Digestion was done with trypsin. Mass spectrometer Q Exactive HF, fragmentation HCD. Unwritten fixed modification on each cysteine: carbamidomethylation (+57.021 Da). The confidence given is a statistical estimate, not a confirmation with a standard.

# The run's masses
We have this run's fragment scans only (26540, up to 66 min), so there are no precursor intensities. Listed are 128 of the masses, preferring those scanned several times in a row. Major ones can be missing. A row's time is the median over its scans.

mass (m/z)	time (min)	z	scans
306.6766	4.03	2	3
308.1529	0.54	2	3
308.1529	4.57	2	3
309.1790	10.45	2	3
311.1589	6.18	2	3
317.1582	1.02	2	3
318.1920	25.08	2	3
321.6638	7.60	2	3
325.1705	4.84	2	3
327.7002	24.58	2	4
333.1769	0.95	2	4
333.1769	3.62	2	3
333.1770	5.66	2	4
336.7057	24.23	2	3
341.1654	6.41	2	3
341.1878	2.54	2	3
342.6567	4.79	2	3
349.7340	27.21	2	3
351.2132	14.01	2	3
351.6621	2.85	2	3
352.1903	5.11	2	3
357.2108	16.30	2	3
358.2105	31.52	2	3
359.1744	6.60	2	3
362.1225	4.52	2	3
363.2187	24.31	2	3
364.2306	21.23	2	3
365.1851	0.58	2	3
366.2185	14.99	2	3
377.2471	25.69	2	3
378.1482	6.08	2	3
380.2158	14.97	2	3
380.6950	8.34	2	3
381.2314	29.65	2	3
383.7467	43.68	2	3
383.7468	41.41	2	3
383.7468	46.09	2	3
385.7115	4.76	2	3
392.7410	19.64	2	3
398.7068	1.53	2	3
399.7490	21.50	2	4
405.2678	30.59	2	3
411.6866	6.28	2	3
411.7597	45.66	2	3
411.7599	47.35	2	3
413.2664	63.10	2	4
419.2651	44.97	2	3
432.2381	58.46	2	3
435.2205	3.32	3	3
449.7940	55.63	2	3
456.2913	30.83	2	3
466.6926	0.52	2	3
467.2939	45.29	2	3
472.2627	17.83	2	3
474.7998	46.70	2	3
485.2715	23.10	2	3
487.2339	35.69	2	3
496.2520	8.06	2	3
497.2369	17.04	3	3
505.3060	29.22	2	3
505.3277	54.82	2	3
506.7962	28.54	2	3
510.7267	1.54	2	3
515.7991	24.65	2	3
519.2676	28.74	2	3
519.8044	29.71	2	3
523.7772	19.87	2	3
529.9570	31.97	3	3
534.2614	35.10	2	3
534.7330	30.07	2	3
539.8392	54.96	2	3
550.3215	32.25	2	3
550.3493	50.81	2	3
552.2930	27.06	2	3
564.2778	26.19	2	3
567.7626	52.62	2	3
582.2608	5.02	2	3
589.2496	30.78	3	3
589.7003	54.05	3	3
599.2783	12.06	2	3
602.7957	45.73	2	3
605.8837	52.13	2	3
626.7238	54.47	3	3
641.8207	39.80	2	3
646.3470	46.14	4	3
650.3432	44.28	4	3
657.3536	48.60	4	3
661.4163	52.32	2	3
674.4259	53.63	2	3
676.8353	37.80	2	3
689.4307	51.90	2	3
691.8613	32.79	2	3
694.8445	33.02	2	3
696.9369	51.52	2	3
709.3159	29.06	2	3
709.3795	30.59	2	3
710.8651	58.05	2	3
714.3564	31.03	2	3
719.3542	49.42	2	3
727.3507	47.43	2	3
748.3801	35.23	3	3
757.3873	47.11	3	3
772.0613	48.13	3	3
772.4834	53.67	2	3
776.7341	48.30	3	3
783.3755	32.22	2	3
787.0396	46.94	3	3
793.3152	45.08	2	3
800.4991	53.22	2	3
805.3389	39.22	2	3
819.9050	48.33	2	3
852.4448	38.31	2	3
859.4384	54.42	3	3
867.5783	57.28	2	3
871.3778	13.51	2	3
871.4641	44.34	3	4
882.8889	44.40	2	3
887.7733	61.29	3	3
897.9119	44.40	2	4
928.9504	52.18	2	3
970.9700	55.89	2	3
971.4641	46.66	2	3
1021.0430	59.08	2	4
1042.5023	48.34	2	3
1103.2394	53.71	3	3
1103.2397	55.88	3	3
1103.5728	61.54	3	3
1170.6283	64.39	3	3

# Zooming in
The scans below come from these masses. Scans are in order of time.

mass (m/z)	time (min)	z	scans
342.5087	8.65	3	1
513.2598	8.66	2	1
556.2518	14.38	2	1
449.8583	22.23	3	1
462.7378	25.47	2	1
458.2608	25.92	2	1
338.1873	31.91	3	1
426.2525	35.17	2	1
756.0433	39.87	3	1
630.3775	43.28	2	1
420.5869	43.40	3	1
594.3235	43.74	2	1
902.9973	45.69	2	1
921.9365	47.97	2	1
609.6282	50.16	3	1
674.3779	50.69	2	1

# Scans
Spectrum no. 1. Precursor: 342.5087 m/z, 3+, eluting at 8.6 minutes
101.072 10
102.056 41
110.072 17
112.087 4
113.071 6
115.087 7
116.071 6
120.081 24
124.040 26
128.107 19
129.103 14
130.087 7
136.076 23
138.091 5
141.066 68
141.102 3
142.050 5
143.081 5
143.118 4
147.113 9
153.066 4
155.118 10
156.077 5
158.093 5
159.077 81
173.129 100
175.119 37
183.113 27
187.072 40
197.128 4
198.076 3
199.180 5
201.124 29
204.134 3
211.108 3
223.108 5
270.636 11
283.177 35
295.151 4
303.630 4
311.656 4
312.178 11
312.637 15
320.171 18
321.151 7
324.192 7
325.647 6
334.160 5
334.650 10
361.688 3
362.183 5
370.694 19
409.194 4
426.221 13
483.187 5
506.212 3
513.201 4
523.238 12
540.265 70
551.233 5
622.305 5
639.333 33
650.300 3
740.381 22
Leading candidate: GEVTVNNHR
Match confidence: 99%
Competing matches: -
Labelled peaks:
102.056 → immonium E
110.072 → immonium H
112.087 → immonium R-NH3
158.093 → y1-NH3
159.077 → a2
173.129 → VT-CO internal
175.119 → y1
183.113 → VT-H2O internal
187.072 → b2
201.124 → VT internal
270.636 → y4++
295.151 → y2-NH3
311.656 → y5-NH3++
312.178 → y2
320.171 → y5++
361.688 → y6-H2O++
362.183 → y6-NH3++
370.694 → y6++
409.194 → y3-NH3
426.221 → y3
523.238 → y4-NH3
540.265 → y4
622.305 → y5-NH3
639.333 → y5
740.381 → y6

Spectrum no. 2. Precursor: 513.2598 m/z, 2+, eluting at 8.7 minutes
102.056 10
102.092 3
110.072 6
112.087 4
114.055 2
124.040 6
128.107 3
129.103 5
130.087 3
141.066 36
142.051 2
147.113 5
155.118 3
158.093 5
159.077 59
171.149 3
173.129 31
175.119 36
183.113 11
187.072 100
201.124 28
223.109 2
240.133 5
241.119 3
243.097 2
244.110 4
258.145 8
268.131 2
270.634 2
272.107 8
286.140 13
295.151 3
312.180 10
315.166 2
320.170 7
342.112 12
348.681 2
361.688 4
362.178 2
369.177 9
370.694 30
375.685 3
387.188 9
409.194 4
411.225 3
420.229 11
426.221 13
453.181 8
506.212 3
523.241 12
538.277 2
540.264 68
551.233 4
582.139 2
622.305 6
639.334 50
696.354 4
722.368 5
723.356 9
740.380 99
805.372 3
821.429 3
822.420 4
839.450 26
The same neutral mass as scan 1, at another charge and at about the same time. Recurring here: that scan's y2, y3, y4, y4++, y5, y5++, y6 and y6++.
Leading candidate: GEVTVNNHR
Match confidence: 99%
Competing matches: -
Labelled peaks:
102.056 → immonium E
110.072 → immonium H
112.087 → immonium R-NH3
158.093 → y1-NH3
159.077 → a2
173.129 → VT-CO internal
175.119 → y1
183.113 → VT-H2O internal
187.072 → b2
201.124 → VT internal
258.145 → a3
268.131 → b3-H2O
270.634 → y4++
286.140 → b3
295.151 → y2-NH3
312.180 → y2
315.166 → TVN internal
320.170 → y5++
361.688 → y6-H2O++
362.178 → y6-NH3++
369.177 → b4-H2O
370.694 → y6++
387.188 → b4
409.194 → y3-NH3
411.225 → y7-H2O++
420.229 → y7++
426.221 → y3
523.241 → y4-NH3
540.264 → y4
622.305 → y5-NH3
639.334 → y5
722.368 → y6-H2O
723.356 → y6-NH3
740.380 → y6
822.420 → y7-NH3
839.450 → y7

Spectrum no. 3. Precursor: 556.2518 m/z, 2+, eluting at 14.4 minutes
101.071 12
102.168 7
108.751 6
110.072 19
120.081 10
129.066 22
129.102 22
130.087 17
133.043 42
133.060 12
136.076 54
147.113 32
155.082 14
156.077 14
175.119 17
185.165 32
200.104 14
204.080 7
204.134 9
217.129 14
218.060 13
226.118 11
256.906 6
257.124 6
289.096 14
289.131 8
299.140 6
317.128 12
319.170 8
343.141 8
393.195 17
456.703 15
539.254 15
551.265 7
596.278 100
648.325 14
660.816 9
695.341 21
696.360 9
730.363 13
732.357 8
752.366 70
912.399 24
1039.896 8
Leading candidate: AGACGVGGYGSR
Match confidence: 99%
Competing matches: -
Labelled peaks:
101.071 → a2
129.066 → b2
133.043 → immonium C(cam)
136.076 → immonium Y
175.119 → y1
200.104 → b3
218.060 → CG internal
289.096 → GAC internal
317.128 → CGV internal
319.170 → y3
456.703 → y9++
539.254 → y5
596.278 → y6
695.341 → y7
752.366 → y8
912.399 → y9

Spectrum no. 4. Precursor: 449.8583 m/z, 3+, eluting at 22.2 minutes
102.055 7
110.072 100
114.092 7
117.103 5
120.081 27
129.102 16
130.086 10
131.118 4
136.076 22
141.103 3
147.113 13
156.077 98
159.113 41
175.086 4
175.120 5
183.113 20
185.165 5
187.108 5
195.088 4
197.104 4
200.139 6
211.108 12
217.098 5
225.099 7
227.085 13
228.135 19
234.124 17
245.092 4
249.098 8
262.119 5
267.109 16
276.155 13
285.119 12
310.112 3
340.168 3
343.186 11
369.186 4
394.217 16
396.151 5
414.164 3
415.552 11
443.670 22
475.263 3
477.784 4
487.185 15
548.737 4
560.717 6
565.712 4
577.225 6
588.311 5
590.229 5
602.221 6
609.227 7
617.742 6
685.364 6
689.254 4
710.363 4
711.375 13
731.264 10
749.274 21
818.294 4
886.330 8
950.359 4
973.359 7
Leading candidate: LNFSHGDYEEH
Match confidence: 99%
Competing matches: -
Labelled peaks:
102.055 → immonium E
110.072 → immonium H
120.081 → immonium F
136.076 → immonium Y
156.077 → y1
195.088 → HG internal
197.104 → SH-CO internal
200.139 → a2
211.108 → b2-NH3
225.099 → SH internal
228.135 → b2
234.124 → NF-CO internal
262.119 → NF internal
267.109 → y2-H2O
285.119 → y2
310.112 → HGD internal
396.151 → y3-H2O
414.164 → y3
443.670 → y7++
487.185 → y8++
560.717 → y9++
577.225 → y4
609.227 → y10-NH3++
617.742 → y10++
731.264 → y6-H2O
749.274 → y6
886.330 → y7
973.359 → y8

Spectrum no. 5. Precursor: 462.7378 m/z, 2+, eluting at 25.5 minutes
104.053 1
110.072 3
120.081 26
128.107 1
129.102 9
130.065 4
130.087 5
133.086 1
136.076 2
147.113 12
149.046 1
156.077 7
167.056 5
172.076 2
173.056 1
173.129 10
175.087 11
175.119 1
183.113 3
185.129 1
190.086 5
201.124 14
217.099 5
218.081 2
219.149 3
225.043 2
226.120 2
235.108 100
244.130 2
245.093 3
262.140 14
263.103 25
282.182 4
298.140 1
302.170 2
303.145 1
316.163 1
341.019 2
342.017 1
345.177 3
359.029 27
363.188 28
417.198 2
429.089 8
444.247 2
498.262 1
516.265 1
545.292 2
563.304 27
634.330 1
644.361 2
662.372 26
Leading candidate: DFVTVTDK
Match confidence: 99%
Competing matches: -
Labelled peaks:
120.081 → immonium F
129.102 → y1-H2O
130.087 → y1-NH3
147.113 → y1
173.129 → VT-CO internal
183.113 → VT-H2O internal
201.124 → VT internal
235.108 → a2
244.130 → y2-H2O
245.093 → b2-H2O
262.140 → y2
263.103 → b2
302.170 → TVT internal
345.177 → y3-H2O
363.188 → y3
417.198 → TVTD internal
444.247 → y4-H2O
545.292 → y5-H2O
563.304 → y5
644.361 → y6-H2O
662.372 → y6

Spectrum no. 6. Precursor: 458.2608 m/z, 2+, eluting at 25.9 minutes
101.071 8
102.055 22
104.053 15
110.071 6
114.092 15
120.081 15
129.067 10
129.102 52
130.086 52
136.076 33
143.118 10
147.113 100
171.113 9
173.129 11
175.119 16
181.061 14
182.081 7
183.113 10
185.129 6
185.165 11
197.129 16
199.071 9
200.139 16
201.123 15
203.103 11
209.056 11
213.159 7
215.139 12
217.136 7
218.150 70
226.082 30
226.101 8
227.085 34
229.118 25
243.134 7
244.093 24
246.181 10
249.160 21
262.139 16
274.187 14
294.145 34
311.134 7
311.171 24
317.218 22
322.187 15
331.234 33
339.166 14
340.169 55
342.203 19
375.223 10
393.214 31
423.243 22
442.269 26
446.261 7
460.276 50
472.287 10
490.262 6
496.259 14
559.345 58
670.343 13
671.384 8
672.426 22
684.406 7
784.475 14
Leading candidate: QDIIEAVK
Match confidence: 98%
Competing matches: -
Labelled peaks:
101.071 → a1
102.055 → immonium E
129.102 → y1-H2O
130.086 → y1-NH3
147.113 → y1
226.082 → b2-H2O
244.093 → b2
246.181 → y2
317.218 → y3
339.166 → b3-H2O
342.203 → DII internal
446.261 → y4
559.345 → y5
670.343 → b6
672.426 → y6

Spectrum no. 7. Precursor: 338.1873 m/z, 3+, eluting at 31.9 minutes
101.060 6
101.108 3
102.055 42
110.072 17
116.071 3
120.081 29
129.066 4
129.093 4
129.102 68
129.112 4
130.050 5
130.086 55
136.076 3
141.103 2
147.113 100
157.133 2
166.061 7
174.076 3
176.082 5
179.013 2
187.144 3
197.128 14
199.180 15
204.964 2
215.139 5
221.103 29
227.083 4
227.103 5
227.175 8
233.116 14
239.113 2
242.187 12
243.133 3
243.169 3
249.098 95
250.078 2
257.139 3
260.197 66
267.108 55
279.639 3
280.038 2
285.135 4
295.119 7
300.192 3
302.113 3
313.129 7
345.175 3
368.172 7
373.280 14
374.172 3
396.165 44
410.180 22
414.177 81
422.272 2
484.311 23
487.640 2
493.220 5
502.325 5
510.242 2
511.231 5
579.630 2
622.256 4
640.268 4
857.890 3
Leading candidate: EHFPEILK
Match confidence: 99%
Competing matches: -
Labelled peaks:
101.108 → immonium K
102.055 → a1
110.072 → immonium H
120.081 → immonium F
129.102 → y1-H2O
130.086 → y1-NH3
147.113 → y1
187.144 → y3++
199.180 → IL-CO internal
215.139 → EI-CO internal
227.103 → PE internal
227.175 → IL internal
239.113 → a2
242.187 → y2-H2O
243.133 → EI internal
243.169 → y2-NH3
249.098 → b2-H2O
257.139 → HF-CO internal
260.197 → y2
267.108 → b2
285.135 → HF internal
300.192 → y5++
368.172 → b6-H2O++
373.280 → y3
374.172 → FPE internal
396.165 → b3-H2O
414.177 → b3
484.311 → y4-H2O
493.220 → b4-H2O
502.325 → y4
511.231 → b4
622.256 → b5-H2O
640.268 → b5

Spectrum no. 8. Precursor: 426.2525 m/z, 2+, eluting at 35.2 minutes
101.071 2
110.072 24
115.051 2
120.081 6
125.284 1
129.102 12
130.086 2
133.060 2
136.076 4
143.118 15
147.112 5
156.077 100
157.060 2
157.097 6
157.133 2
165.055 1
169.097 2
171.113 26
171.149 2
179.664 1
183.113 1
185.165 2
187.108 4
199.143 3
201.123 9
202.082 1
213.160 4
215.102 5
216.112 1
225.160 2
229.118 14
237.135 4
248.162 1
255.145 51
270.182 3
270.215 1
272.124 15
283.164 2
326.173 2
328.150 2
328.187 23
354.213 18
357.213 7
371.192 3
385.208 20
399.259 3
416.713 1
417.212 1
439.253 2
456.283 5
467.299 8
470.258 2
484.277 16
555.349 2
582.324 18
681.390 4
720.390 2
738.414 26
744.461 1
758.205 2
Leading candidate: LGVDIVVH
Match confidence: 99%
Competing matches: -
Labelled peaks:
110.072 → immonium H
129.102 → GV-CO internal
143.118 → a2
156.077 → y1
157.097 → GV internal
171.113 → b2
171.149 → VV-CO internal
185.165 → IV-CO internal
187.108 → VD-CO internal
199.143 → VV internal
201.123 → DI-CO internal
213.160 → IV internal
215.102 → VD internal
229.118 → DI internal
237.135 → y2-H2O
255.145 → y2
270.182 → b3
272.124 → GVD internal
328.187 → VDI internal
354.213 → y3
357.213 → a4
385.208 → b4
467.299 → y4
582.324 → y5
681.390 → y6
738.414 → y7

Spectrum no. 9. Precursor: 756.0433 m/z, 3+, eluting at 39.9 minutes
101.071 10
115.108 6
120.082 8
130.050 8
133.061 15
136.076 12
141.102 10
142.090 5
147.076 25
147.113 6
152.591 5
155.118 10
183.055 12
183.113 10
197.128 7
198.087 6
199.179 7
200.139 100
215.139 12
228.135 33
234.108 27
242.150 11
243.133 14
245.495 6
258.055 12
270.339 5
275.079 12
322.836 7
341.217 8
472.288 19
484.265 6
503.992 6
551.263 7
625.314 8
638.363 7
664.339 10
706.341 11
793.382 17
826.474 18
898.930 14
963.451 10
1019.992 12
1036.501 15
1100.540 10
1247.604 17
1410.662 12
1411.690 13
Leading candidate: no peptide assigned

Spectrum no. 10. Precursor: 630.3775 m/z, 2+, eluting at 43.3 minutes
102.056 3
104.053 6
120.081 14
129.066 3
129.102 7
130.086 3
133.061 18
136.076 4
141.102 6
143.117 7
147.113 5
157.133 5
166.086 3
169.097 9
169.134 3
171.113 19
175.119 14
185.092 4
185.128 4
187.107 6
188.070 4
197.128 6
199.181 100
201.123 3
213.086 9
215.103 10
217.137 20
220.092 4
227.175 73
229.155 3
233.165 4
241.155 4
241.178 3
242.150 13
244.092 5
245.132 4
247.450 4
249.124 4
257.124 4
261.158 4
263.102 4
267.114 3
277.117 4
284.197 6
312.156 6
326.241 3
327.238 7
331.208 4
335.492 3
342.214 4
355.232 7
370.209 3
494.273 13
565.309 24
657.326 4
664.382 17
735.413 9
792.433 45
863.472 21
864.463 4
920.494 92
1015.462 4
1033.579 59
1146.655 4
Leading candidate: LLLGAGAVAYGVR
Match confidence: 99%
Competing matches: -
Labelled peaks:
129.066 → GA internal
136.076 → immonium Y
143.117 → LG-CO internal
171.113 → LG internal
175.119 → y1
199.181 → a2
227.175 → b2
242.150 → LGA internal
257.124 → GAGA internal
284.197 → LLG internal
331.208 → y3
355.232 → LLGA internal
494.273 → y4
565.309 → y5
664.382 → y6
735.413 → y7
792.433 → y8
863.472 → y9
920.494 → y10
1033.579 → y11
1146.655 → y12

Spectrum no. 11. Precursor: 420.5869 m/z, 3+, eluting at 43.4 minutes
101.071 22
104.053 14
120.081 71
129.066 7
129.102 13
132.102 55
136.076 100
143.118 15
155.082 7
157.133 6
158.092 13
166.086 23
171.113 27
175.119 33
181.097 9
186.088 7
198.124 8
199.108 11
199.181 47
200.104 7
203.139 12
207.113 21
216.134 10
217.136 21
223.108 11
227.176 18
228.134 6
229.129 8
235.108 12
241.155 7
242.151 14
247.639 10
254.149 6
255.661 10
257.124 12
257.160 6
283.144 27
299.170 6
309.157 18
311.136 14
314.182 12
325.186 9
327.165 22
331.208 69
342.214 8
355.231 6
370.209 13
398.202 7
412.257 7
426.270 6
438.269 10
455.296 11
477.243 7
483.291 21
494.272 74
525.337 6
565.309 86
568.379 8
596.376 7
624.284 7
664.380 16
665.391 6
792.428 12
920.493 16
The same neutral mass as scan 10, in a different charge state and at about the same time. Shared peaks include that scan's b2, y1, y3, y4, y5, y6, y8 and y10.
Leading candidate: LLLGAGAVAYGVR
Match confidence: 99%
Competing matches: -
Labelled peaks:
101.071 → GA-CO internal
129.066 → GA internal
136.076 → immonium Y
143.118 → LG-CO internal
158.092 → y1-NH3
171.113 → LG internal
175.119 → y1
186.088 → GAG internal
199.181 → a2
200.104 → AGA internal
207.113 → AY-CO internal
227.176 → b2
228.134 → GAV internal
235.108 → AY internal
242.151 → LGA internal
247.639 → y4++
257.124 → GAGA internal
257.160 → y2-NH3
299.170 → LGAG internal
314.182 → y3-NH3
331.208 → y3
355.231 → LLGA internal
477.243 → y4-NH3
494.272 → y4
525.337 → b6
565.309 → y5
568.379 → a7
596.376 → b7
664.380 → y6
792.428 → y8
920.493 → y10

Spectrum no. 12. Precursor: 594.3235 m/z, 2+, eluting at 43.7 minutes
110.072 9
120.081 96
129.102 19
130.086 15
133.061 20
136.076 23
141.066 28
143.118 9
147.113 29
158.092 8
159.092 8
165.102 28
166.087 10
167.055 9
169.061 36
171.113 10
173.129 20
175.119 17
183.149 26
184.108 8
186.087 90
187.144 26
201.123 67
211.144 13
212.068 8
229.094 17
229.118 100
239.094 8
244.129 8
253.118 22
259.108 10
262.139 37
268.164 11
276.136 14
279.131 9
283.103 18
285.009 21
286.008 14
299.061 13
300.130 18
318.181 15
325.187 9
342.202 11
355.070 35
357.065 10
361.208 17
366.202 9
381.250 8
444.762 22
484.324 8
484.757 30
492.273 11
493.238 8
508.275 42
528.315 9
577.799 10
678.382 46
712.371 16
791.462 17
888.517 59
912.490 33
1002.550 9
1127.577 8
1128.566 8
Leading candidate: ANNPIGIFVDK
Match confidence: 99%
Competing matches: -
Labelled peaks:
120.081 → immonium F
129.102 → y1-H2O
130.086 → y1-NH3
143.118 → IG-CO internal
147.113 → y1
158.092 → a2
169.061 → b2-NH3
171.113 → IG internal
183.149 → PI-CO internal
186.087 → b2
211.144 → PI internal
229.094 → NN internal
244.129 → y2-H2O
262.139 → y2
268.164 → PIG internal
283.103 → b3-NH3
300.130 → b3
318.181 → GIF internal
325.187 → NPI internal
361.208 → y3
381.250 → PIGI internal
444.762 → y8++
493.238 → b5-NH3
508.275 → y4
528.315 → PIGIF internal
678.382 → y6
791.462 → y7
888.517 → y8

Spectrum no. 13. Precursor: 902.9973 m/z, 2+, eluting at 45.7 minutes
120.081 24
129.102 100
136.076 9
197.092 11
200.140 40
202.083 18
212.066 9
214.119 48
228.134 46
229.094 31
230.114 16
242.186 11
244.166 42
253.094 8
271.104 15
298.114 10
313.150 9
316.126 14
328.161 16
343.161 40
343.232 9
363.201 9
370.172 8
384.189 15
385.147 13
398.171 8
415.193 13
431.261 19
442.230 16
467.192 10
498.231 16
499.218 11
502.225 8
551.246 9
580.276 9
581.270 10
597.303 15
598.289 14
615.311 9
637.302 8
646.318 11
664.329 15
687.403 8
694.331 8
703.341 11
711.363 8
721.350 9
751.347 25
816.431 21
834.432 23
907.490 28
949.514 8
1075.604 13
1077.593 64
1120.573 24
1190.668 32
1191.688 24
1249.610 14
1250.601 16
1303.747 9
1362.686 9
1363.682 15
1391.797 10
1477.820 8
Leading candidate: VNNSSLIGLGYTQTLKP
Match confidence: 99%
Competing matches: -
Labelled peaks:
136.076 → immonium Y
197.092 → b2-NH3
214.119 → b2
228.134 → GLG internal
244.166 → y2
298.114 → NNS-H2O internal
316.126 → NNS internal
328.161 → b3
343.232 → TLK internal
398.171 → b4-NH3
415.193 → b4
502.225 → b5
597.303 → b6-H2O
598.289 → b6-NH3
615.311 → b6
687.403 → y6
711.363 → b7-NH3
907.490 → y8
1077.593 → y10
1190.668 → y11
1303.747 → y12
1477.820 → y14

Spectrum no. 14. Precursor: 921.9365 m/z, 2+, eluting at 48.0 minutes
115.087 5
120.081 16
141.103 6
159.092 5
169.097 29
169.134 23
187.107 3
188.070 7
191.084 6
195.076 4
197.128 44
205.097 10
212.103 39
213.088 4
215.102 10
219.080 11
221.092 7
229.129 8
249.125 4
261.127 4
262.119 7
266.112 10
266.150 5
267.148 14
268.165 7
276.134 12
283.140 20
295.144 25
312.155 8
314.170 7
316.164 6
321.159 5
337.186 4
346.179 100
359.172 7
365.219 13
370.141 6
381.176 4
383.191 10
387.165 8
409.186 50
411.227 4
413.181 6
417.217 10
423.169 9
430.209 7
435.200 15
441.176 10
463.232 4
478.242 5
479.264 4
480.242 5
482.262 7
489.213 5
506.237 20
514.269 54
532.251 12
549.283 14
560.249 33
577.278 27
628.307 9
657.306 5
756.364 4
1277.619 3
Leading candidate: VDVPAPDVNTNGQIM(ox)AW
Match confidence: 80%
Competing matches: -
Labelled peaks:
159.092 → immonium W
187.107 → a2
205.097 → y1
215.102 → b2
276.134 → y2
314.170 → b3
359.172 → y3-CH4SO
411.227 → b4
423.169 → y3
482.262 → b5

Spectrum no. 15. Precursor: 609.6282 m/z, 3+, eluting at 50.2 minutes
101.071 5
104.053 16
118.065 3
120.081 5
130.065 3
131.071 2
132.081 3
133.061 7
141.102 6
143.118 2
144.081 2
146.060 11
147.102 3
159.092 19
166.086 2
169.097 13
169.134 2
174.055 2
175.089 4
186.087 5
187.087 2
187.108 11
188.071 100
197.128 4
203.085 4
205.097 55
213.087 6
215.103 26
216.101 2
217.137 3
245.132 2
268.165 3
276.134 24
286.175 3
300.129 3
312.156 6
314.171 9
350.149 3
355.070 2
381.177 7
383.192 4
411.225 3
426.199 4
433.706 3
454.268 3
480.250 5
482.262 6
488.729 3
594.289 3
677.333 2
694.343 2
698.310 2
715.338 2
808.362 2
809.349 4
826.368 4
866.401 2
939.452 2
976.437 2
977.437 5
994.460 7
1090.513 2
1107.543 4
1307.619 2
Leading candidate: VDVPAPDVNTNGQIMAW
Match confidence: 99%
Competing matches: -
Labelled peaks:
101.071 → immonium Q
104.053 → immonium M
159.092 → immonium W
187.087 → y1-H2O
187.108 → a2
205.097 → y1
215.103 → b2
268.165 → VPA internal
276.134 → y2
286.175 → a3
300.129 → NGQ internal
312.156 → DVP internal
314.171 → b3
381.177 → PAPD internal
383.192 → DVPA internal
411.225 → b4
426.199 → PDVN internal
454.268 → a5
482.262 → b5
594.289 → PAPDVN internal
694.343 → b7
1307.619 → b13

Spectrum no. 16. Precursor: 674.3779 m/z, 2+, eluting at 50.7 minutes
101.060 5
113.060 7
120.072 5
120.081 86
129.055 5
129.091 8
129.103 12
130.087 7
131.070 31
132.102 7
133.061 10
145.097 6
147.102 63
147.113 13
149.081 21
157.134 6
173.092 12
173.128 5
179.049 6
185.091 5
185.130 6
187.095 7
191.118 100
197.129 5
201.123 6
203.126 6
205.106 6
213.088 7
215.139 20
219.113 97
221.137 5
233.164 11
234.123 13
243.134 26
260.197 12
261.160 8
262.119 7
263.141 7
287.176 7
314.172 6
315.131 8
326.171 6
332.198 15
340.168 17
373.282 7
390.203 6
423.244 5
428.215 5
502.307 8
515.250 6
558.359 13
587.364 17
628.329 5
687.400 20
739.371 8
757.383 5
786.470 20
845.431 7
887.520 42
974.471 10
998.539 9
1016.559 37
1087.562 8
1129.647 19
Leading candidate: AFLETVENALLK
Match confidence: 99%
Competing matches: -
Labelled peaks:
120.081 → immonium F
129.103 → y1-H2O
130.087 → y1-NH3
147.113 → y1
157.134 → AL-CO internal
173.128 → TV-CO internal
185.130 → AL internal
191.118 → a2
201.123 → TV internal
215.139 → LE-CO internal
219.113 → b2
233.164 → FL-CO internal
243.134 → LE internal
260.197 → y2
261.160 → FL internal
315.131 → ENA internal
332.198 → b3
373.282 → y3
390.203 → FLE internal
428.215 → ENAL internal
558.359 → y5
687.400 → y6
786.470 → y7
887.520 → y8
998.539 → y9-H2O
1016.559 → y9
1129.647 → y10

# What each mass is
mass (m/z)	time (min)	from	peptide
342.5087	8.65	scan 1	GEVTVNNHR
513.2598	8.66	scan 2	GEVTVNNHR
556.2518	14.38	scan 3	AGACGVGGYGSR
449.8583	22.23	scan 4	LNFSHGDYEEH
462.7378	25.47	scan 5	DFVTVTDK
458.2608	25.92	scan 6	QDIIEAVK
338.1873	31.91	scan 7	EHFPEILK
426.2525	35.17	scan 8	LGVDIVVH
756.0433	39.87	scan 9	unknown
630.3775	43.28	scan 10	LLLGAGAVAYGVR
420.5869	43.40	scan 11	LLLGAGAVAYGVR
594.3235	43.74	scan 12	ANNPIGIFVDK
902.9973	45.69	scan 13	VNNSSLIGLGYTQTLKP
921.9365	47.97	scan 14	VDVPAPDVNTNGQIM(ox)AW (uncertain)
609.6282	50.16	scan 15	VDVPAPDVNTNGQIMAW
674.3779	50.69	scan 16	AFLETVENALLK